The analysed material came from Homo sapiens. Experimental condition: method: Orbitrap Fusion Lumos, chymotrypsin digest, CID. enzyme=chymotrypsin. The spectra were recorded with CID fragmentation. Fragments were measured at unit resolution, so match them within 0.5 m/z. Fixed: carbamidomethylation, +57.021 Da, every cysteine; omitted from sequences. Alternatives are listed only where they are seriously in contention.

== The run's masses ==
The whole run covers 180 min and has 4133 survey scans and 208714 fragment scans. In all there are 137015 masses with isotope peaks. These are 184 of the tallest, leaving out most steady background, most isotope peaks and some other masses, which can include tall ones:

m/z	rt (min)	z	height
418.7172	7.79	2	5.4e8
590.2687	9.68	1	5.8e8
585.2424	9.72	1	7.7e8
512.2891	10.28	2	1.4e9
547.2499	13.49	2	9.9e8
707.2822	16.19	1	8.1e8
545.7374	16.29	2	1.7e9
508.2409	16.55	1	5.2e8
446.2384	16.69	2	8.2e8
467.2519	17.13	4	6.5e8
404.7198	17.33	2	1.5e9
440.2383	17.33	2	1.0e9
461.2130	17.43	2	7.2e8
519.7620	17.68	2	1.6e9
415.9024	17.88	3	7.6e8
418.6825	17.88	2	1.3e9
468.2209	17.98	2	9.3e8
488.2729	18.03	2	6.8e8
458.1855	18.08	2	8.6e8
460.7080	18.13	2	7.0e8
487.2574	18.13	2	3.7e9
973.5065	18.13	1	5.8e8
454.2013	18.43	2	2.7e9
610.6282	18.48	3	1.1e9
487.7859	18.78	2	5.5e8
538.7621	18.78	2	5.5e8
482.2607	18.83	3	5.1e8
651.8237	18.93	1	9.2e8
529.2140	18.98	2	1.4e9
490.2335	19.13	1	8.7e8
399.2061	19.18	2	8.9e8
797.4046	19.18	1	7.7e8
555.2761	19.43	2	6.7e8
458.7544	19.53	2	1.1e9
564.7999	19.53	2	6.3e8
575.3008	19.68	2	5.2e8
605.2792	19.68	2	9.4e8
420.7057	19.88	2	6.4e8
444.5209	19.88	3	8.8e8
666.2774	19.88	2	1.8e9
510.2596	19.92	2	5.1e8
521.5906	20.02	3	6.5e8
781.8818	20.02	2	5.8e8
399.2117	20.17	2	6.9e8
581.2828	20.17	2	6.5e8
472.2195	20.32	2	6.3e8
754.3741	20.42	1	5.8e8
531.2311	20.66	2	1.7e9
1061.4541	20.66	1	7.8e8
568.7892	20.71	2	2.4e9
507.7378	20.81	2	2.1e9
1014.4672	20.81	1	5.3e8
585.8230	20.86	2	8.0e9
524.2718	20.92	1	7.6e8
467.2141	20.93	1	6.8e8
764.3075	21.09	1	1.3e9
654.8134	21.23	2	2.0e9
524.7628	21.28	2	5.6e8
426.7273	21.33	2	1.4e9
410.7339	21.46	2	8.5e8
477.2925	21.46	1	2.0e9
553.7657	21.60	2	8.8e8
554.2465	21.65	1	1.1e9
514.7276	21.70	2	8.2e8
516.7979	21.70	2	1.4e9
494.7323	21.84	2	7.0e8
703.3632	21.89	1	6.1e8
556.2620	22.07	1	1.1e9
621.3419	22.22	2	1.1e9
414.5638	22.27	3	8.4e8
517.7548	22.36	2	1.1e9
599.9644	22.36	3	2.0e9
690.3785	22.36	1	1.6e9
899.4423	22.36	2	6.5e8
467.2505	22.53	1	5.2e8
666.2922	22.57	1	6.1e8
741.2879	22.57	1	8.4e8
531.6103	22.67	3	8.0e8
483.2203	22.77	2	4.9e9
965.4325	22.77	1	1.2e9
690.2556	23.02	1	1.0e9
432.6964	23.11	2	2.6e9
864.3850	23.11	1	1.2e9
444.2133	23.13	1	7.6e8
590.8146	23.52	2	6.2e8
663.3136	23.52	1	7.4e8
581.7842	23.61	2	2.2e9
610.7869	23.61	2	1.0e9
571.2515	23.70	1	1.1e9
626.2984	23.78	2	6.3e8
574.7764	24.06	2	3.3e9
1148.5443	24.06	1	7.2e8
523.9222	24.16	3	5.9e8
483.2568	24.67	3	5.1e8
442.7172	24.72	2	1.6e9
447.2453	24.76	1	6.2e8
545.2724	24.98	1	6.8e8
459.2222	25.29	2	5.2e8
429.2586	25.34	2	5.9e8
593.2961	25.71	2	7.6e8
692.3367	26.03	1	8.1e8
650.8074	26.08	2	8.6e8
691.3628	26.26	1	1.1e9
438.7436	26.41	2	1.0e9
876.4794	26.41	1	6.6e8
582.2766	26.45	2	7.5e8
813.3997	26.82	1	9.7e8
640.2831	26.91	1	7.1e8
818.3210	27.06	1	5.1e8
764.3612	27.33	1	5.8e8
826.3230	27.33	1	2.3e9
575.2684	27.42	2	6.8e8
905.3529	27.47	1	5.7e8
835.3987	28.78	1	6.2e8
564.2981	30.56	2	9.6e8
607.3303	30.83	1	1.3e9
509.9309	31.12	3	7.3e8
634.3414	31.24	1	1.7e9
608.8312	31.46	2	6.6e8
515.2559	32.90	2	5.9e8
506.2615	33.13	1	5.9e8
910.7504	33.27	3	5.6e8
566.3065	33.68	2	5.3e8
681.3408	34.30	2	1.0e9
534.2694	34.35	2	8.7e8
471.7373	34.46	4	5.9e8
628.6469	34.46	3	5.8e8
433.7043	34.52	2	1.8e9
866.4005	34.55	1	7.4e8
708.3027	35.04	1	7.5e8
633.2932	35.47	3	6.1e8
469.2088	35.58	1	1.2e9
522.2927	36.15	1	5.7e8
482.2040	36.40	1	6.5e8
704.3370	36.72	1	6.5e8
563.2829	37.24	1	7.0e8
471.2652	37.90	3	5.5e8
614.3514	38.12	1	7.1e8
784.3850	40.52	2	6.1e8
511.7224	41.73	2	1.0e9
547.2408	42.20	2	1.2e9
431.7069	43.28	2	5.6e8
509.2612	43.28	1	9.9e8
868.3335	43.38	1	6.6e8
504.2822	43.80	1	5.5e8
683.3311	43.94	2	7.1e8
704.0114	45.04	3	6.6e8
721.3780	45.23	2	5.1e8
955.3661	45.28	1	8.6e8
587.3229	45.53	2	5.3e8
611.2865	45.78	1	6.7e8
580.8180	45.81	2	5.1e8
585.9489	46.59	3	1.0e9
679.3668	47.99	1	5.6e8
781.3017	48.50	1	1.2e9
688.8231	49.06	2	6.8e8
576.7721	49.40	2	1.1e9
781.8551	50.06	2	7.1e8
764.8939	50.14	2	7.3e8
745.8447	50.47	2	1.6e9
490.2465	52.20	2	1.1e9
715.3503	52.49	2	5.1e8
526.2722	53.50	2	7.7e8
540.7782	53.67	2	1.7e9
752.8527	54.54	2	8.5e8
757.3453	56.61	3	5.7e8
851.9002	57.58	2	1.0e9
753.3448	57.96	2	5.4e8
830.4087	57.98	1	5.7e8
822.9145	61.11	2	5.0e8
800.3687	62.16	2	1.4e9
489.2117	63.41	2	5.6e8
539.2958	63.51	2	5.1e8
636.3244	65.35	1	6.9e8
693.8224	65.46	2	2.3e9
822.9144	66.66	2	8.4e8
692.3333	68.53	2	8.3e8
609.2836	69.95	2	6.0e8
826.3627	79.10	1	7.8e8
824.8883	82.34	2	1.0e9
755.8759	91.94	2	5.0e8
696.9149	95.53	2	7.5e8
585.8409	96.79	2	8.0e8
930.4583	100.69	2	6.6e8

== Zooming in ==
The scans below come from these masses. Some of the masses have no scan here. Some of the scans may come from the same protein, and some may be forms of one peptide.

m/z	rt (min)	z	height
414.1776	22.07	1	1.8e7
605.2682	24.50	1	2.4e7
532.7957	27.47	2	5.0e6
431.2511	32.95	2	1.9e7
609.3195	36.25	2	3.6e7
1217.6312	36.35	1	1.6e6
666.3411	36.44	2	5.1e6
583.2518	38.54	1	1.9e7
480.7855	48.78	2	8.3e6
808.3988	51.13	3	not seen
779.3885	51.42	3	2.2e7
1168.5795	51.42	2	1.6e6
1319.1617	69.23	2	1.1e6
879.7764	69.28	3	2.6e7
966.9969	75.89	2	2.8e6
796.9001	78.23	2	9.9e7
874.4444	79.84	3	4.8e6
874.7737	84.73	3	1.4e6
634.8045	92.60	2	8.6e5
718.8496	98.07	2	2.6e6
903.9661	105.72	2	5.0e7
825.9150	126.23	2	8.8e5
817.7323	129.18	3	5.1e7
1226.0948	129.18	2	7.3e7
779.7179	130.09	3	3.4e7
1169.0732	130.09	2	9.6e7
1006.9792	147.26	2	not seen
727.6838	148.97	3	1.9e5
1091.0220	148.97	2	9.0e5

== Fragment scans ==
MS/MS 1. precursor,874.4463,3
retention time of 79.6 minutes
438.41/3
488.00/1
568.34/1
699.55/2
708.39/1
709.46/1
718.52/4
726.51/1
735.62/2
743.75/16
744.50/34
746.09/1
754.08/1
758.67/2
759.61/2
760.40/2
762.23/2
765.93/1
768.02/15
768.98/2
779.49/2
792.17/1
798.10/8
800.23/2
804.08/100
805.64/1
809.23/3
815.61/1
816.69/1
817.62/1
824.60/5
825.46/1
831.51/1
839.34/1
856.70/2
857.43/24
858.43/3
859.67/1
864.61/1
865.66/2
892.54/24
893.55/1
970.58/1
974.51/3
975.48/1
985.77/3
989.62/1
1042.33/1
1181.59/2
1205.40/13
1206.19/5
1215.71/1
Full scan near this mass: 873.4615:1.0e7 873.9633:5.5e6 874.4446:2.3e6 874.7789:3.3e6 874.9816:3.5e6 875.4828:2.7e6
Possible peptides: {"LVPGTALPHEGSMNSGVVPACARSTL": "fairly high"}
Protein: Monocyte differentiation antigen CD14 (CD14, P08571)
Fragment matches: y8++ = 438.41; b23+++ = 768.02; y16++ = 804.08; b17++ = 824.60; y8-H2O+ = 857.43; y9+ = 974.51; y9+ iso1 = 975.48; y19++ = 985.77; y24++ = 1205.40

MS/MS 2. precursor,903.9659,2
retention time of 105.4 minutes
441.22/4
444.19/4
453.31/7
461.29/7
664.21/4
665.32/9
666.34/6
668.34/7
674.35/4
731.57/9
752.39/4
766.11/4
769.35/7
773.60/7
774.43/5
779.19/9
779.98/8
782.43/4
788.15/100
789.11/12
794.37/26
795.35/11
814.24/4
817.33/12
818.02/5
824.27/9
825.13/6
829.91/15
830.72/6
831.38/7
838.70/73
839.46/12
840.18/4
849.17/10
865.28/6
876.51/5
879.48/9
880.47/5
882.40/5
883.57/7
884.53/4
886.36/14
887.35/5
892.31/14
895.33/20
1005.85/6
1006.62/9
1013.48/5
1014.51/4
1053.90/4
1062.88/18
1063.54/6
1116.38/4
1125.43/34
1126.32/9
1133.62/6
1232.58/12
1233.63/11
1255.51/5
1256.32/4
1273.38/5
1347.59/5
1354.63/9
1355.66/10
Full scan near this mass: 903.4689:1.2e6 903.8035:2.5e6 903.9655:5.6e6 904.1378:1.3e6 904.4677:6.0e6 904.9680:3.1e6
Possible peptides: {"RAPQPDELPEVDNLTL": "high"}
Protein: Monocyte differentiation antigen CD14 (CD14, P08571)
Fragment matches: b4+ = 453.31; b6+ = 665.32; y6+ = 674.35; b13++ = 731.57; b14++ = 788.15; b7+ = 794.37; b7+ iso1 = 795.35; b15++ = 838.70; a8+ = 879.48; y8-H2O+ = 882.40; y9+ = 1013.48; y9+ iso1 = 1014.51; b10-NH3+ = 1116.38; y10-NH3+ = 1125.43; y10-NH3+ iso1 = 1126.32; b10+ = 1133.62; b11+ = 1232.58; b11+ iso1 = 1233.63; b12+ = 1347.59; y12+ = 1354.63

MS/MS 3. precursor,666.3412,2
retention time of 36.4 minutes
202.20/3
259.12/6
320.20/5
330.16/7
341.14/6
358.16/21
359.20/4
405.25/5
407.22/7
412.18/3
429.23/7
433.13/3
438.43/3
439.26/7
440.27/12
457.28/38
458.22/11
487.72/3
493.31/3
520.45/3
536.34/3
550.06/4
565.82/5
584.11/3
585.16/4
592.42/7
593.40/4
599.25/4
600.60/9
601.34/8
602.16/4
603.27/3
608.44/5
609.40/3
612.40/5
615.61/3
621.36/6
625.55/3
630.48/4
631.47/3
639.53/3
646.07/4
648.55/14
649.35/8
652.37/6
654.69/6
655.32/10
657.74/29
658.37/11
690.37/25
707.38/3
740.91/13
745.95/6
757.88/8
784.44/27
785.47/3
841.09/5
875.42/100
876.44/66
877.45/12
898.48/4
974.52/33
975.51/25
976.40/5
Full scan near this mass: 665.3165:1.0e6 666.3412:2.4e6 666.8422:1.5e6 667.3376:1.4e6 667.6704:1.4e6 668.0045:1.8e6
Possible peptides: {"NSGVVPACARSTL": "high"}
Protein: Monocyte differentiation antigen CD14 (CD14, P08571)
Fragment matches: b2+ = 202.20; b3+ = 259.12; y3+ = 320.20; a4+ = 330.16; b4-NH3+ = 341.14; b4+ = 358.16; b4+ iso1 = 359.20; b5-H2O+ = 439.26; b5-NH3+ = 440.27; b5+ = 457.28; b5+ iso1 = 458.22; b6-H2O+ = 536.34; y12-H2O++ or b12++ = 600.60; b7-NH3+ = 608.44; y6-NH3+ = 690.37; y6+ = 707.38; y8+ = 875.42; y8+ iso1 = 876.44; y9+ = 974.52; y9+ iso1 = 975.51

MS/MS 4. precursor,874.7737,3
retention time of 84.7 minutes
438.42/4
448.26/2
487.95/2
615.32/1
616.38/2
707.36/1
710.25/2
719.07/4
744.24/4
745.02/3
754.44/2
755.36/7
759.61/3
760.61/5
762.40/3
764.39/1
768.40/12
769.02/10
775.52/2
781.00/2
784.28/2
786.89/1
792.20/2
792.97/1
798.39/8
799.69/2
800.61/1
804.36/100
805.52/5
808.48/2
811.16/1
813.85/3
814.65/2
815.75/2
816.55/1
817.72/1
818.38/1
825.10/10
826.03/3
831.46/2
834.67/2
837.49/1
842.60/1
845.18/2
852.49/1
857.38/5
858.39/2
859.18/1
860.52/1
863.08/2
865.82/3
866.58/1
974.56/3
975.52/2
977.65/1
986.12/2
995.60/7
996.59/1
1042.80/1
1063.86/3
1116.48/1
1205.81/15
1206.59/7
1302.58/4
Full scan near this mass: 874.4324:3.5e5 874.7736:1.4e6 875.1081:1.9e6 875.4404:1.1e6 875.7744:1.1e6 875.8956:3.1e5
Compared with scan 1, this peptide measures about 0.98 Da heavier. The peaks in common include scan 1's b17++, b23+++, y8++, y9+, y19++ and y24++.
Possible peptides: {"LVPGTALPHEGSMN(deam)SGVVPACARSTL": "medium"}
Protein: Monocyte differentiation antigen CD14 (CD14, P08571), if the peptide is right
Fragment matches: y8++ = 438.42; b23+++ = 768.40; y24-H2O+++ or y24-NH3+++ = 798.39; y16++ or y24+++ = 804.36; b17++ = 825.10; y8-H2O+ = 857.38; y9+ = 974.56; y9+ iso1 = 975.52; y19++ = 986.12; y24++ = 1205.81

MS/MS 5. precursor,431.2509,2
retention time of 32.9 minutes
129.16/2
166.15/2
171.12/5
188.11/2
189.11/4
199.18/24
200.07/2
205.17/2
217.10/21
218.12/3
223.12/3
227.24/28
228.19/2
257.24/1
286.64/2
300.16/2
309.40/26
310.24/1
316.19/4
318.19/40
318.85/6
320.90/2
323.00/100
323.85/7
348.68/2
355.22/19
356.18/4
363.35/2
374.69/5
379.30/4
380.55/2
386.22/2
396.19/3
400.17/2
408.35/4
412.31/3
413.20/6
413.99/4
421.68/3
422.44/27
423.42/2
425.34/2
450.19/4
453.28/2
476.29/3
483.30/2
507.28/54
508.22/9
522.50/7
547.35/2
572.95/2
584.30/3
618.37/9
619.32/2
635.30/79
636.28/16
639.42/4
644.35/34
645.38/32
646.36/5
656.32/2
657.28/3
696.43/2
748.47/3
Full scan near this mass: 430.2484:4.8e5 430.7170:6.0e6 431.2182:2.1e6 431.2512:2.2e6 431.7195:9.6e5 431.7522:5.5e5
Possible peptides: {"LLQGARGF": "high"}
Protein: Monocyte differentiation antigen CD14 (CD14, P08571)
Fragment matches: a2+ = 199.18; y2+ = 223.12; b2+ = 227.24; y6++ = 318.19; b3+ = 355.22; b3+ iso1 = 356.18; y7++ = 374.69; y3+ = 379.30; b4+ = 412.31; p-H2O++ = 422.44; y4+ = 450.19; b5+ = 483.30; y5+ = 507.28; y5+ iso1 = 508.22; y6-NH3+ = 618.37; y6-NH3+ iso1 = 619.32; y6+ = 635.30; y6+ iso1 = 636.28; b6+ = 639.42; b7+ = 696.43; y7+ = 748.47

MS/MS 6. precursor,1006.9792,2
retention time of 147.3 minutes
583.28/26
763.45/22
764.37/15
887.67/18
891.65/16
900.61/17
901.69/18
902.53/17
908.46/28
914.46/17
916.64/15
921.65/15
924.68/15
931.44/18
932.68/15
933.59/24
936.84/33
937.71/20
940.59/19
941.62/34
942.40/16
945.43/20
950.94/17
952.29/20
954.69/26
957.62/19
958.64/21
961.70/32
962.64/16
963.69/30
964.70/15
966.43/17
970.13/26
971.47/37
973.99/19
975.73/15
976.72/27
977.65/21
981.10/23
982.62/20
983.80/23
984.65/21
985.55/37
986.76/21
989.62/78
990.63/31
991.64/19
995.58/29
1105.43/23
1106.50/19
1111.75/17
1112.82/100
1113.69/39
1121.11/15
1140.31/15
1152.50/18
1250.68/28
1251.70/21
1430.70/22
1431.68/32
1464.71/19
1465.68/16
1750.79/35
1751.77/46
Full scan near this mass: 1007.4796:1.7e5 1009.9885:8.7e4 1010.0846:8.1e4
Possible peptides: {"QPDELPEVDNLTLDGNPF": "low"}
Protein: Monocyte differentiation antigen CD14 (CD14, P08571), if the peptide is right
Fragment matches: b5+ = 583.28; y7+ = 763.45; b8+ = 908.46; y10+ = 1105.43; y10+ iso1 = 1106.50; b11+ = 1250.68; b11+ iso1 = 1251.70; y13+ = 1430.70; b13+ = 1464.71; b13+ iso1 = 1465.68; b16+ = 1750.79; b16+ iso1 = 1751.77

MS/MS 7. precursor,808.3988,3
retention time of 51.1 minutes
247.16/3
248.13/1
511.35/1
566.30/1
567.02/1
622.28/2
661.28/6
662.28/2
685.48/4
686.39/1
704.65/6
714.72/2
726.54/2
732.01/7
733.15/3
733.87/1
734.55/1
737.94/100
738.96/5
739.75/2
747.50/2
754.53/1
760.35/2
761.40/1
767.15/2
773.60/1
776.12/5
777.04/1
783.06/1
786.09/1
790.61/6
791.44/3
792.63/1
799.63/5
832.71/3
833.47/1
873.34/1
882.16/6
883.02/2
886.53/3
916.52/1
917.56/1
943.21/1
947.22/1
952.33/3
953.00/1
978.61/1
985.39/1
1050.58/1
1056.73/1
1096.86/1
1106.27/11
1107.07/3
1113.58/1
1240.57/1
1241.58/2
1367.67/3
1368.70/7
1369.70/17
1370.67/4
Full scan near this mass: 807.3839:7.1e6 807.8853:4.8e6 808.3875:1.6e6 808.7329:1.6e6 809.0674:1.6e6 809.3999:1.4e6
Possible peptides: {"LVPGTALPHEGSM(ox)NSGVVPACARS": "medium", "LVPGTALP(ox)HEGSMNSGVVPACARS": "very low"}
The peaks do not settle the modification site.
Protein: Monocyte differentiation antigen CD14 (CD14, P08571)
Fragment matches (first sequence): y4++ = 247.16; y6+ = 661.28; y6+ iso1 = 662.28; y22+++ = 737.94; y7+ = 760.35; y7+ iso1 = 761.40; b17++ = 832.71; b18++ = 882.16; y22++ = 1106.27

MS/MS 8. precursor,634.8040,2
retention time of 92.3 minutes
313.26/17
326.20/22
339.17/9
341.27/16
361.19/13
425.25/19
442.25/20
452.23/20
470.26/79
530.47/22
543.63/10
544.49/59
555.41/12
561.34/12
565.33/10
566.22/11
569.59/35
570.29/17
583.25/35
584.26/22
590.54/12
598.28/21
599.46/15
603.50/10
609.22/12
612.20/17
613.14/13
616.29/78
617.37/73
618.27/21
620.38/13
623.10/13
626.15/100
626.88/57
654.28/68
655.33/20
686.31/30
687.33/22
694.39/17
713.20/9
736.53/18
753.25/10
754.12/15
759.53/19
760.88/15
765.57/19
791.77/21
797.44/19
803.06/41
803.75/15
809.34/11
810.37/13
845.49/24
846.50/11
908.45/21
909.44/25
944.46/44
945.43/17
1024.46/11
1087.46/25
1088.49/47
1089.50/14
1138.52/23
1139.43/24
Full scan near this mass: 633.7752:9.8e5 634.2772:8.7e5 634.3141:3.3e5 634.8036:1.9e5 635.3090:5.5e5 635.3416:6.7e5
Possible peptides: {"QPDELPEVDNL": "high"}
Protein: Monocyte differentiation antigen CD14 (CD14, P08571)
Fragment matches: a3+ = 313.26; b3+ = 341.27; y3+ = 361.19; a4+ or y4-H2O+ = 442.25; b4-H2O+ = 452.23; b4+ = 470.26; b5-H2O+ = 565.33; b5-NH3+ = 566.22; b5+ = 583.25; p-H2O++ = 626.15; y6+ = 686.31; b7+ = 809.34; b8+ = 908.45

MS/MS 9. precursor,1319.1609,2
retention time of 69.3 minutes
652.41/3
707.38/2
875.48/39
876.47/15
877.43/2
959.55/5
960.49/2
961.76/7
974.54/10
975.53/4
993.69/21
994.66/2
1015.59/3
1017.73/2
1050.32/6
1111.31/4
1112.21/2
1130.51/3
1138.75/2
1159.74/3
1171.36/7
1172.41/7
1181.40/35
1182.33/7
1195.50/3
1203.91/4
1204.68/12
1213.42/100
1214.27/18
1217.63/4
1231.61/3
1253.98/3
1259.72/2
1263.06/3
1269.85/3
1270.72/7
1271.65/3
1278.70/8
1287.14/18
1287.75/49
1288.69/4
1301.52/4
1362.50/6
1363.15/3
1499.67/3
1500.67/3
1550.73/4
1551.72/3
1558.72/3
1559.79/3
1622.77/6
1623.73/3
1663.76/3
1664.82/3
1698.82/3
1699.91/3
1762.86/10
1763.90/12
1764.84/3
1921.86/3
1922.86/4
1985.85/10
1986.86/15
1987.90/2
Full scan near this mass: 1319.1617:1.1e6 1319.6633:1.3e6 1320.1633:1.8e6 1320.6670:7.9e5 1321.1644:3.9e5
Against scan 1, this peptide measures about 15.99 Da heavier. The peaks in common include scan 1's y9+. Shifted by that mass, divided by the ion's charge: scan 1's y19++ to 993.69, y24++ to 1213.42.
Possible peptides: {"LVPGTALPHEGSM(ox)NSGVVPACARSTL": "high"}
Protein: Monocyte differentiation antigen CD14 (CD14, P08571)
Fragment matches: b7+ = 652.41; y6+ = 707.38; y8+ = 875.48; y8+ iso1 = 876.47; y9+ = 974.54; y9+ iso1 = 975.53; y19++ = 993.69; b10+ = 1015.59; y11+ = 1130.51; y24++ = 1213.42; y12+ = 1217.63; a13+ = 1278.70; y16+ = 1622.77; y16+ iso1 = 1623.73; b17+ = 1663.76; b17+ iso1 = 1664.82; b18+ = 1762.86; b18+ iso1 = 1763.90; y19+ = 1985.85; y19+ iso1 = 1986.86

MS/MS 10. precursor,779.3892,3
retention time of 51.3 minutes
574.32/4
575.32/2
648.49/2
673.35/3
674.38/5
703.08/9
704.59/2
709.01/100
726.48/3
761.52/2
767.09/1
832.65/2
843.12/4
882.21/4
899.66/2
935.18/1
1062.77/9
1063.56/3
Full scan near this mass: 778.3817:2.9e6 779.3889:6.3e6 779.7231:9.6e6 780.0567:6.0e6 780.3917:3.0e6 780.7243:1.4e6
Relative to scan 9, the neutral mass is about 301.16 Da lighter. Shifted by that mass, divided by the ion's charge: scan 9's y8+ to 574.32 (y5+ here), y9+ to 673.35 (y6+ here), y19++ to 843.12 (y16++ here), y24++ to 1062.77 (y21++ here).
Possible peptides: {"LVPGTALPHEGSM(ox)NSGVVPACAR": "fairly high"}
Protein: Monocyte differentiation antigen CD14 (CD14, P08571)
Fragment matches: y5+ = 574.32; y6+ = 673.35; y21+++ = 709.01; b17++ = 832.65; y16++ = 843.12; b18++ = 882.21; y21++ = 1062.77

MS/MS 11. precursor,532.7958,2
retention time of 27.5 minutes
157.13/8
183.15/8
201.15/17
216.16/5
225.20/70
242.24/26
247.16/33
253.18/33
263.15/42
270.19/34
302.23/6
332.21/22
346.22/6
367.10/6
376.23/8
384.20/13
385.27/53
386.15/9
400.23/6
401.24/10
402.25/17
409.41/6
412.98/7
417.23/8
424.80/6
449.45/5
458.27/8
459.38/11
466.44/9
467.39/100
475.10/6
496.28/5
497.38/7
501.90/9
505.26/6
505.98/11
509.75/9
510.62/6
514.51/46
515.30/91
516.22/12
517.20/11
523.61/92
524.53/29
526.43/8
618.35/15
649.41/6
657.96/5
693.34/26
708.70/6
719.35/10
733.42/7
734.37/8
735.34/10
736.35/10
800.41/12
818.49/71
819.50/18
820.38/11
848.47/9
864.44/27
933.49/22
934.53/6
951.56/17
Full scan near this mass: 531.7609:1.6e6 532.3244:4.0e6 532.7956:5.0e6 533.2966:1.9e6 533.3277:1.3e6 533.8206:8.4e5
Possible peptides: {"ISKTSTTVDL": "high"}
Fragment matches: b2-H2O+ = 183.15; b2+ = 201.15; y2+ = 247.16; y3+ = 346.22; a4+ = 402.25; b9++ or y9-H2O++ = 467.39; p-H2O++ = 523.61; b6+ = 618.35; b7+ = 719.35; y7+ = 736.35; b8-H2O+ = 800.41; b8+ = 818.49; b8+ iso1 = 819.50; y8+ = 864.44; b9+ = 933.49; y9+ = 951.56

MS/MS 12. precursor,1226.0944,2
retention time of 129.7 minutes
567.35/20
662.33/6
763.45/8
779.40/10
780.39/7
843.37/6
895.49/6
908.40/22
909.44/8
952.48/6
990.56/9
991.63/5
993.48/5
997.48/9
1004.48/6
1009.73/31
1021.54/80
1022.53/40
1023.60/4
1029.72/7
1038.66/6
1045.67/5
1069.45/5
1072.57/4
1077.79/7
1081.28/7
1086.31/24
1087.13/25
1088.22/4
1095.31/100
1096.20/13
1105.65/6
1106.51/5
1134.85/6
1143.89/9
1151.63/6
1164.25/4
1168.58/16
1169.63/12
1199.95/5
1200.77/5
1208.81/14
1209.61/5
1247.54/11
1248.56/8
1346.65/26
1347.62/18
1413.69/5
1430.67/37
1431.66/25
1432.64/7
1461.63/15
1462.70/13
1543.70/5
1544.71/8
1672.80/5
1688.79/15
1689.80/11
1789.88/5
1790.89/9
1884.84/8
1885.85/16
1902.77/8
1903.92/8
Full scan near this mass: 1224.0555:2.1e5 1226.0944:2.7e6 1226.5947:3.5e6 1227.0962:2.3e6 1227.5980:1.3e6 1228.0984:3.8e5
Possible peptides: {"NRAPQPDELPEVDNLTLDGNPF": "high"}
Protein: Monocyte differentiation antigen CD14 (CD14, P08571)
Fragment matches: b5+ = 567.35; y6+ = 662.33; y7+ = 763.45; b7+ = 779.40; b16++ = 895.49; b8+ = 908.40; b8+ iso1 = 909.44; y9+ = 990.56; y9+ iso1 = 991.63; a9+ = 993.48; b9-NH3+ = 1004.48; b18++ = 1009.73; b9+ = 1021.54; b9+ iso1 = 1022.53; b20++ = 1095.31; y10+ = 1105.65; y10+ iso1 = 1106.51; b11+ = 1247.54; b11+ iso1 = 1248.56; b12+ = 1346.65; b12+ iso1 = 1347.62; y13-NH3+ = 1413.69; y13+ = 1430.67; y13+ iso1 = 1431.66; b13+ = 1461.63; b13+ iso1 = 1462.70; y14+ = 1543.70; y15+ = 1672.80; b15+ = 1688.79; b15+ iso1 = 1689.80; b16+ = 1789.88; y17+ = 1884.84; b17-NH3+ = 1885.85

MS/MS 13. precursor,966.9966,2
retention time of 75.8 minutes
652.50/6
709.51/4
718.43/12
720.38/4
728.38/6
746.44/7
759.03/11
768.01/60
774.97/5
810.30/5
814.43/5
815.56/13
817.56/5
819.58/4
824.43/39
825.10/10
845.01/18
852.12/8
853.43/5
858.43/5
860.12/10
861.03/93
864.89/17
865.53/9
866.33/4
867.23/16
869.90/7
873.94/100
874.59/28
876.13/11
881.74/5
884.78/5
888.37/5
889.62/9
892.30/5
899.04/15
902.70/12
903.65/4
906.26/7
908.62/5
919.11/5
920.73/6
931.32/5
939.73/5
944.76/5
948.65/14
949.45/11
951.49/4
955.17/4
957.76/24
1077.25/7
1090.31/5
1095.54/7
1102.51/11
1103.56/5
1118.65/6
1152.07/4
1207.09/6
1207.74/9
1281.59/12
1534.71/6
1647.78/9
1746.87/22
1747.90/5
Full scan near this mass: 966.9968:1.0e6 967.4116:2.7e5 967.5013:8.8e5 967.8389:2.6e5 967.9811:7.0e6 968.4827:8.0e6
Compared with scan 9, this peptide measures about 704.33 Da lighter. The peaks in common include scan 9's b7+. Shifted by that mass, divided by the ion's charge: that scan's y19+ to 1281.59 (y13+ here), y24++ to 861.03 (y18++ here).
Possible peptides: {"LVPGTALPHEGSMNSGVVPA": "fairly high"}
Protein: Monocyte differentiation antigen CD14 (CD14, P08571)
Fragment matches: b7+ = 652.50; b17++ = 824.43; a9+ = 858.43; y18++ = 861.03; b18++ = 873.94; p-H2O++ = 957.76; y13+ = 1281.59; b17+ = 1647.78; b18+ = 1746.87; b18+ iso1 = 1747.90

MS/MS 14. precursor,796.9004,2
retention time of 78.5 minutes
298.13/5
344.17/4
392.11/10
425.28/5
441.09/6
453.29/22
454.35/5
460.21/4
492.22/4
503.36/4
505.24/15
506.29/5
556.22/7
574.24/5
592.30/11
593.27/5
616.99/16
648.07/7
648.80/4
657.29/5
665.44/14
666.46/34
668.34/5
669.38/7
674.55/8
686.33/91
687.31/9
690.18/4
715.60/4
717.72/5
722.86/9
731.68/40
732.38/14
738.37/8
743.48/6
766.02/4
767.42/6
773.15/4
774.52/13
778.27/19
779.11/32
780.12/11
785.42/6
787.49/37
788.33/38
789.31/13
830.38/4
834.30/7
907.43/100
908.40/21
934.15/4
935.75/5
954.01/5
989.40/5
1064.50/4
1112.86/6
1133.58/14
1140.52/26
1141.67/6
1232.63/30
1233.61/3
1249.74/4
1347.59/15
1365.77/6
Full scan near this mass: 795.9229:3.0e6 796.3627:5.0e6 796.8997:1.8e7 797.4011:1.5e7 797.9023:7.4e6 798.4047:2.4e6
Compared with scan 2, the neutral mass is about 214.13 Da lighter. Recurring here: that scan's b4+, b6+, b10+, b11+, b12+ and b13++. Shifted by that mass: scan 2's y6+ to 460.21 (y4+ here), y12+ to 1140.52 (y10+ here).
Possible peptides: {"RAPQPDELPEVDNL": "high"}
Protein: Monocyte differentiation antigen CD14 (CD14, P08571)
Fragment matches: y3-NH3+ = 344.17; a4+ = 425.28; b4+ = 453.29; b4+ iso1 = 454.35; y4+ = 460.21; b11++ = 616.99; b6+ = 665.44; y6-H2O+ = 668.34; y6-NH3+ = 669.38; b12++ = 674.55; y6+ = 686.33; y6+ iso1 = 687.31; b13++ = 731.68; p-H2O++ = 788.33; b8+ = 907.43; b8+ iso1 = 908.40; b10+ = 1133.58; y10+ = 1140.52; y10+ iso1 = 1141.67; b11+ = 1232.63; b11+ iso1 = 1233.61; b12+ = 1347.59; y12+ = 1365.77

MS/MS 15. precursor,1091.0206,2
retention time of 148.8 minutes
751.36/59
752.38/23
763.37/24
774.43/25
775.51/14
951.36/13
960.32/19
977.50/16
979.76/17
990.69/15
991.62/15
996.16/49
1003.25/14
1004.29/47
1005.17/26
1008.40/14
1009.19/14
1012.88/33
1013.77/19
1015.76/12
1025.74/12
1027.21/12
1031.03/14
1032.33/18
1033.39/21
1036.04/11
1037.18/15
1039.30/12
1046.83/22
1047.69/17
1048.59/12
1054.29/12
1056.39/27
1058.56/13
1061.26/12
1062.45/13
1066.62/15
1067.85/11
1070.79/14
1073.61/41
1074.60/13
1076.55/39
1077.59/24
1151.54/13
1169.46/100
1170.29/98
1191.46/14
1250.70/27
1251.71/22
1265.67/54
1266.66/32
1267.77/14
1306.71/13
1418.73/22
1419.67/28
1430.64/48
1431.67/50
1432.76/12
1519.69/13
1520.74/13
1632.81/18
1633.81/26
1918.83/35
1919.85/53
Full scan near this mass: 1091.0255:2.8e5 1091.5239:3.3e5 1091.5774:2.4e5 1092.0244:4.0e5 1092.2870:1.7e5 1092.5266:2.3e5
Compared with scan 12, the neutral mass is about 270.15 Da lighter. Shared peaks include scan 12's y7+ and y13+. Shifted by that mass: scan 12's b9+ to 751.36 (b7+ here), b11+ to 977.50 (b9+ here), b12+ to 1076.55 (b10+ here), b13+ to 1191.46 (b11+ here), b15+ to 1418.73 (b13+ here).
Possible peptides: {"APQPDELPEVDNLTLDGNPF": "fairly high"}
Protein: Monocyte differentiation antigen CD14 (CD14, P08571)
Fragment matches: b7+ = 751.36; b7+ iso1 = 752.38; y7+ = 763.37; b9+ = 977.50; b10-H2O+ = 1058.56; b10+ = 1076.55; b10+ iso1 = 1077.59; b11+ = 1191.46; b13+ = 1418.73; y13+ = 1430.64; y13+ iso1 = 1431.67; b14+ = 1519.69; b14+ iso1 = 1520.74; b15+ = 1632.81; b18+ = 1918.83

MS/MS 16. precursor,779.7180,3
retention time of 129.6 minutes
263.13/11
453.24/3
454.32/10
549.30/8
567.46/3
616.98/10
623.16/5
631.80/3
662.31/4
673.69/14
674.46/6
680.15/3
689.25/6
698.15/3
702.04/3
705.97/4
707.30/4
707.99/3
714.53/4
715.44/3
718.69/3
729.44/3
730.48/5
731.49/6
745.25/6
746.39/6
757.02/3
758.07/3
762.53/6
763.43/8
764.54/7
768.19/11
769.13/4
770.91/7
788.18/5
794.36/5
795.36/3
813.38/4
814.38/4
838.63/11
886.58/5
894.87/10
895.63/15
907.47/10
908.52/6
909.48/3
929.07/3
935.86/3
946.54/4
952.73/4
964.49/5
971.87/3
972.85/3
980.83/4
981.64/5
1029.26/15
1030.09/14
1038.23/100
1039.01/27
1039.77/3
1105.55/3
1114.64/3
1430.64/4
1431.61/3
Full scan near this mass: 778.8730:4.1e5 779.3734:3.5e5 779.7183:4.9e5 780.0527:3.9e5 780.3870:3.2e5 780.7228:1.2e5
Compared with scan 12, this peptide measures about 114.04 Da lighter. Recurring here: scan 12's y6+, y7+, y10+ and y13+. Shifted by that mass, divided by the ion's charge: that scan's b5+ to 453.24 (b4+ here), b8+ to 794.36 (b7+ here), b9+ to 907.47 (b8+ here), b16++ to 838.63 (b15++ here), b18++ to 952.73 (b17++ here).
Possible peptides: {"RAPQPDELPEVDNLTLDGNPF": "high"}
Protein: Monocyte differentiation antigen CD14 (CD14, P08571)
Fragment matches: y2+ = 263.13; b4+ = 453.24; b8++ = 454.32; y5+ = 549.30; b10++ = 567.46; b11++ = 616.98; y6+ = 662.31; b13++ = 731.49; y7-NH3+ = 746.39; y7+ = 763.43; b14++ = 788.18; b7+ = 794.36; b15++ = 838.63; b16++ = 894.87; b8+ = 907.47; b8+ iso1 = 908.52; b17++ = 952.73; b19-H2O++ = 1029.26; b19++ = 1038.23; y10+ = 1105.55; y13+ = 1430.64; y13+ iso1 = 1431.61

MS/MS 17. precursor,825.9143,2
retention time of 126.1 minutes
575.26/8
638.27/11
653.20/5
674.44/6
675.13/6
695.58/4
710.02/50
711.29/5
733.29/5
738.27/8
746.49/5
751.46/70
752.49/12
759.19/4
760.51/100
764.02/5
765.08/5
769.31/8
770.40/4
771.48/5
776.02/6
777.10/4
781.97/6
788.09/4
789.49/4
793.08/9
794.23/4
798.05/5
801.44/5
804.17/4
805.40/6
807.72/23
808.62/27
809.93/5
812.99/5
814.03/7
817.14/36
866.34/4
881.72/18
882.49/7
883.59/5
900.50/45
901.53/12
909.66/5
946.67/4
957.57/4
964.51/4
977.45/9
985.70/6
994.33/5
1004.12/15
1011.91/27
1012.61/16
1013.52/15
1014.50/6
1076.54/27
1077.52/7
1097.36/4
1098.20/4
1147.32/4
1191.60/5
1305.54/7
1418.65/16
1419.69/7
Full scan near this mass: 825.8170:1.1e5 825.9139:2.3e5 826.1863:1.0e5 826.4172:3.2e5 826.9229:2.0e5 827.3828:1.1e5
Relative to scan 2, the neutral mass is about 156.10 Da lighter. The peaks in common include that scan's y6+ and y9+. Shifted by that mass: that scan's b7+ to 638.27 (b6+ here), b10+ to 977.45 (b9+ here), b11+ to 1076.54 (b10+ here), b12+ to 1191.60 (b11+ here).
Possible peptides: {"APQPDELPEVDNLTL": "high"}
Protein: Monocyte differentiation antigen CD14 (CD14, P08571)
Fragment matches: y5+ = 575.26; b6+ = 638.27; y6+ = 674.44; b7-H2O+ = 733.29; b7+ = 751.46; b7+ iso1 = 752.49; p-H2O++ = 817.14; y8+ = 900.50; y8+ iso1 = 901.53; b9+ = 977.45; y9+ = 1013.52; y9+ iso1 = 1014.50; b10+ = 1076.54; b10+ iso1 = 1077.52; b11+ = 1191.60; b12+ = 1305.54; b13+ = 1418.65; b13+ iso1 = 1419.69

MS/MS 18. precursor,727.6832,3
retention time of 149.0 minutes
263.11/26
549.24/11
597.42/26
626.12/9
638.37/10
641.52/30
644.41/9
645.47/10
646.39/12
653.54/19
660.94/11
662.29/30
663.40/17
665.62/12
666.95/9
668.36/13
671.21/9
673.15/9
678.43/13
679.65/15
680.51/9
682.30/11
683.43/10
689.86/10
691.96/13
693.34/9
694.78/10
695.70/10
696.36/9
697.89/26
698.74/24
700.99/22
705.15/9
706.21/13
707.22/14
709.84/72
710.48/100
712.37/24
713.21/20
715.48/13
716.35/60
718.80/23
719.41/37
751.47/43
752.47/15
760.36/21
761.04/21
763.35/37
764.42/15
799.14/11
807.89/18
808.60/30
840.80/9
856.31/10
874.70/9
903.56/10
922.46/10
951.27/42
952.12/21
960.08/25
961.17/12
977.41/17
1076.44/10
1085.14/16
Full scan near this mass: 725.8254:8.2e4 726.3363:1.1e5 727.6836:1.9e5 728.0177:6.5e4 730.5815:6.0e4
Same neutral mass as scan 15, at another charge and at about the same time. Shared peaks include scan 15's b9+, b10+ and y7+.
Possible peptides: {"APQPDELPEVDNLTLDGNPF": "fairly high"}
Protein: Monocyte differentiation antigen CD14 (CD14, P08571)
Fragment matches: y2+ = 263.11; y5+ = 549.24; b12++ = 653.54; y6+ = 662.29; y6+ iso1 = 663.40; b13-H2O++ = 700.99; b13++ = 709.84; b14-H2O++ or b7+ = 751.47; b14++ = 760.36; y7+ = 763.35; y7+ iso1 = 764.42; b15-H2O++ = 807.89; b16++ = 874.70; b18-H2O++ = 951.27; b18++ = 960.08; b9+ = 977.41; b10+ = 1076.44

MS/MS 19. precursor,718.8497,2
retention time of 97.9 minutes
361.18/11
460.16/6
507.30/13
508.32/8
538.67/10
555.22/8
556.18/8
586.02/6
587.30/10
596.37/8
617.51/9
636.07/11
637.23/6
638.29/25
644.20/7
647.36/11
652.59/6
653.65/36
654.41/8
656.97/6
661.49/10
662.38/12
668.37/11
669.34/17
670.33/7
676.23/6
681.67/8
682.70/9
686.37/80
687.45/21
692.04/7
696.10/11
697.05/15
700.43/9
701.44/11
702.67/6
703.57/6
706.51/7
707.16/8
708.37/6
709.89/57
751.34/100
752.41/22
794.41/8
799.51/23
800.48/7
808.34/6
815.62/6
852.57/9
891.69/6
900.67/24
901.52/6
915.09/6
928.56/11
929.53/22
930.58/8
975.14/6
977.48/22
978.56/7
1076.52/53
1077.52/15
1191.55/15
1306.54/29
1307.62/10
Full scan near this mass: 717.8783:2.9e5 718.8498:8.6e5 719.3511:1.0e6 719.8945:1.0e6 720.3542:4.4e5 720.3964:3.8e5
Against scan 14, this peptide measures about 156.10 Da lighter. Shared peaks include scan 14's y4+ and y6+. Moved by the same mass: scan 14's b8+ to 751.34 (b7+ here), b10+ to 977.48 (b9+ here), b11+ to 1076.52 (b10+ here), b12+ to 1191.55 (b11+ here).
Possible peptides: {"APQPDELPEVDNL": "high"}
Protein: Monocyte differentiation antigen CD14 (CD14, P08571)
Fragment matches: y3+ = 361.18; y4+ = 460.16; b6+ = 638.29; y6-H2O+ = 668.37; y6-NH3+ = 669.34; y6-NH3+ iso1 = 670.33; y6+ = 686.37; y6+ iso1 = 687.45; p-H2O++ = 709.89; b7+ = 751.34; b7+ iso1 = 752.41; y7+ = 799.51; y7+ iso1 = 800.48; y8+ = 928.56; b9+ = 977.48; b9+ iso1 = 978.56; b10+ = 1076.52; b10+ iso1 = 1077.52; b11+ = 1191.55

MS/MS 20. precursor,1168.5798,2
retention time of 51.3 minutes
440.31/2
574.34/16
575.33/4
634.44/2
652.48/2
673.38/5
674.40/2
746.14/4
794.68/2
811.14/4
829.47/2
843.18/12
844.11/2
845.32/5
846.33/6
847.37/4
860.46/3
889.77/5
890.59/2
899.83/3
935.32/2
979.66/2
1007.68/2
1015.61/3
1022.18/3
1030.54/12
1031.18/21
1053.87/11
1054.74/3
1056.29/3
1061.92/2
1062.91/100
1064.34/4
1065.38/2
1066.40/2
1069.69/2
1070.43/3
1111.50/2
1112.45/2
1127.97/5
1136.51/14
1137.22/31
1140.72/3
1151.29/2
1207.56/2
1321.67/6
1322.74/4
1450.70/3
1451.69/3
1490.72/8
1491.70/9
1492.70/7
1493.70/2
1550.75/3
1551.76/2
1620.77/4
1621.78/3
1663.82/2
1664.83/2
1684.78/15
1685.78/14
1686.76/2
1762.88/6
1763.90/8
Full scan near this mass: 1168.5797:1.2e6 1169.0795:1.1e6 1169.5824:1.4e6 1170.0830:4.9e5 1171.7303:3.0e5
Same neutral mass as scan 10, in a different charge state and at about the same time. Recurring here: that scan's y5+, y6+, y16++ and y21++.
Possible peptides: {"LVPGTALPHEGSM(ox)NSGVVPACAR": "high"}
Protein: Monocyte differentiation antigen CD14 (CD14, P08571)
Fragment matches: y5+ = 574.34; y5+ iso1 = 575.33; b7-H2O+ = 634.44; b7+ = 652.48; y6+ = 673.38; y6+ iso1 = 674.40; y8+ = 829.47; y16++ = 843.18; b10+ = 1015.61; y10+ = 1030.54; y21++ = 1062.91; y13+ = 1321.67; y13+ iso1 = 1322.74; y14+ = 1450.70; y14+ iso1 = 1451.69; b15-NH3+ = 1490.72; b17+ = 1663.82; b17+ iso1 = 1664.83; y16+ = 1684.78; y16+ iso1 = 1685.78; b18+ = 1762.88; b18+ iso1 = 1763.90

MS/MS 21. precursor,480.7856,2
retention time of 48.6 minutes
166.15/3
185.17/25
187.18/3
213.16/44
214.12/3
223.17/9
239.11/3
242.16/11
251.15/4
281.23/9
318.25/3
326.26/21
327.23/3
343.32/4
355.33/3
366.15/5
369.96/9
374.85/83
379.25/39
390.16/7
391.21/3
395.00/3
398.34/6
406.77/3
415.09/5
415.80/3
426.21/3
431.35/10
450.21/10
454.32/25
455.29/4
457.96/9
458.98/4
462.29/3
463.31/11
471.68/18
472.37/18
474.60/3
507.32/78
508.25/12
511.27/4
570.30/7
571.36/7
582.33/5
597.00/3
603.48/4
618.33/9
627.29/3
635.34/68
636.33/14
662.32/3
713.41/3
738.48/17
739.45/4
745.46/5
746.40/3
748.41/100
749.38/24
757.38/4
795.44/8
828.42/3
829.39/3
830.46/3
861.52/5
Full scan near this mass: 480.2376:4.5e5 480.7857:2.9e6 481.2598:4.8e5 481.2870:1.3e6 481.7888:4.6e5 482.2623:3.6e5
Against scan 5, the neutral mass is about 99.07 Da heavier. Shared peaks include that scan's y2+, y3+, y4+, y5+, y6+, y7+ and y7++. Shifted by that mass: scan 5's b2+ to 326.26 (b3+ here), b3+ to 454.32 (b4+ here), b4+ to 511.27 (b5+ here), b5+ to 582.33 (b6+ here), b6+ to 738.48 (b7+ here).
Possible peptides: {"VLLQGARGF": "high"}
Protein: Monocyte differentiation antigen CD14 (CD14, P08571)
Fragment matches: y1+ = 166.15; a2+ = 185.17; b2+ = 213.16; y2+ = 223.17; b3+ = 326.26; b7++ = 369.96; y7++ = 374.85; y3+ = 379.25; y8++ = 431.35; y4+ = 450.21; b4+ = 454.32; b4+ iso1 = 455.29; p-H2O++ = 471.68; y5+ = 507.32; y5+ iso1 = 508.25; b5+ = 511.27; b6+ = 582.33; y6-NH3+ = 618.33; y6+ = 635.34; y6+ iso1 = 636.33; b7+ = 738.48; b7+ iso1 = 739.45; y7+ = 748.41; y7+ iso1 = 749.38; b8+ = 795.44; y8+ = 861.52

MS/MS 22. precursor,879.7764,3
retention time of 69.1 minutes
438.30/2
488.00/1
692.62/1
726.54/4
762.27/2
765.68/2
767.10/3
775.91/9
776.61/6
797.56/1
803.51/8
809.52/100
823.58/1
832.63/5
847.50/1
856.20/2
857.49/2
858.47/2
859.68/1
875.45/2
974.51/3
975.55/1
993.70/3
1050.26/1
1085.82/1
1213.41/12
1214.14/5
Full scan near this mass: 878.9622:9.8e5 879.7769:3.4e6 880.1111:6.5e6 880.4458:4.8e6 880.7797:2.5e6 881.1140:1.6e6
Same neutral mass as scan 9, at another charge and at about the same time. Shared peaks include that scan's y9+, y19++ and y24++.
Possible peptides: {"LVPGTALPHEGSM(ox)NSGVVPACARSTL": "low"}
Protein: Monocyte differentiation antigen CD14 (CD14, P08571), if the peptide is right
Fragment matches: y24+++ = 809.52; b17++ = 832.63; y9+ = 974.51; y9+ iso1 = 975.55; y19++ = 993.70; y24++ = 1213.41

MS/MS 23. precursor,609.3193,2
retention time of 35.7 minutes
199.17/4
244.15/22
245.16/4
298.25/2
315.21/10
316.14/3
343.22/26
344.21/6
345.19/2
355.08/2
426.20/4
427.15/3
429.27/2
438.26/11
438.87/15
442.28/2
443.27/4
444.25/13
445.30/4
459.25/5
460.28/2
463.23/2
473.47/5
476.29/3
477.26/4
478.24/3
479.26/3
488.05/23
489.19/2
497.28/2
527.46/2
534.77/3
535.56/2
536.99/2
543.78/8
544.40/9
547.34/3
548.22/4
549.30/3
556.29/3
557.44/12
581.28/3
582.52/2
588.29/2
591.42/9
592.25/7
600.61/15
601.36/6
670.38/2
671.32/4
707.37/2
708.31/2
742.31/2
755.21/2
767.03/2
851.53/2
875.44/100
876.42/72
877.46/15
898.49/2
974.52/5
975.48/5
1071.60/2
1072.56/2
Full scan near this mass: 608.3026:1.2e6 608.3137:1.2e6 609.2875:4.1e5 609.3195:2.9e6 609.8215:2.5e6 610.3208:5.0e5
Relative to scan 3, this peptide measures about 114.04 Da lighter. Recurring here: scan 3's y6+, y8+ and y9+. Moved by the same mass: scan 3's b4+ to 244.15 (b3+ here), b5+ to 343.22 (b4+ here).
Possible peptides: {"SGVVPACARSTL": "high"}
Protein: Monocyte differentiation antigen CD14 (CD14, P08571)
Fragment matches: b3+ = 244.15; a4+ = 315.21; b4+ = 343.22; y8++ = 438.26; y4-NH3+ = 459.25; y4+ = 476.29; y9++ = 488.05; b11++ = 543.78; y5+ = 547.34; p-H2O++ = 600.61; b7+ = 671.32; y6+ = 707.37; b8+ = 742.31; y8+ = 875.44; y8+ iso1 = 876.42; b9+ = 898.49; y9+ = 974.52

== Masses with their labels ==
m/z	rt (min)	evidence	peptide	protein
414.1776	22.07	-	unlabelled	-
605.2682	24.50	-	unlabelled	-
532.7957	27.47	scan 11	ISKTSTTVDL	-
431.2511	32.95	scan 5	LLQGARGF	CD14
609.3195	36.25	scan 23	SGVVPACARSTL	CD14
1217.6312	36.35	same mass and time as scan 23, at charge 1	SGVVPACARSTL	CD14
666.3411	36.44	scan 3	NSGVVPACARSTL	CD14
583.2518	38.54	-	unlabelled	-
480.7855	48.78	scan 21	VLLQGARGF	CD14
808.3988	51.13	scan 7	LVPGTALPHEGSM(ox)NSGVVPACARS (site uncertain)	CD14
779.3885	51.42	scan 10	LVPGTALPHEGSM(ox)NSGVVPACAR	CD14
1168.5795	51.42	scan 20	LVPGTALPHEGSM(ox)NSGVVPACAR	CD14
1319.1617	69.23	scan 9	LVPGTALPHEGSM(ox)NSGVVPACARSTL	CD14
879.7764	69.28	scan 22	LVPGTALPHEGSM(ox)NSGVVPACARSTL (uncertain)	CD14, if the peptide is right
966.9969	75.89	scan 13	LVPGTALPHEGSMNSGVVPA	CD14
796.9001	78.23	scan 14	RAPQPDELPEVDNL	CD14
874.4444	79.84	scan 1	LVPGTALPHEGSMNSGVVPACARSTL	CD14
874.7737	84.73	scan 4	LVPGTALPHEGSMN(deam)SGVVPACARSTL (uncertain)	CD14, if the peptide is right
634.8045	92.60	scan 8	QPDELPEVDNL	CD14
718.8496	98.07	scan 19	APQPDELPEVDNL	CD14
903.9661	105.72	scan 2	RAPQPDELPEVDNLTL	CD14
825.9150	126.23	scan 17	APQPDELPEVDNLTL	CD14
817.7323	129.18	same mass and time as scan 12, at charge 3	NRAPQPDELPEVDNLTLDGNPF	CD14
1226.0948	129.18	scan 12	NRAPQPDELPEVDNLTLDGNPF	CD14
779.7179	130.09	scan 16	RAPQPDELPEVDNLTLDGNPF	CD14
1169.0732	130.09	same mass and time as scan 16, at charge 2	RAPQPDELPEVDNLTLDGNPF	CD14
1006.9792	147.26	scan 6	QPDELPEVDNLTLDGNPF (only a guess)	CD14, if the peptide is right
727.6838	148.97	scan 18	APQPDELPEVDNLTLDGNPF	CD14
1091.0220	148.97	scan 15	APQPDELPEVDNLTLDGNPF	CD14

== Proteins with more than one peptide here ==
- Scans 1, 2, 3, 5, 7, 8, 9, 10, 12, 13, 14, 15, 16, 17, 18, 19, 20, 21 and 23: 16 peptides of Monocyte differentiation antigen CD14 (CD14, P08571). These scans cover residues 310-357 and 366-374 of its 375 residues. Scans 4, 6 and 22 may belong here too.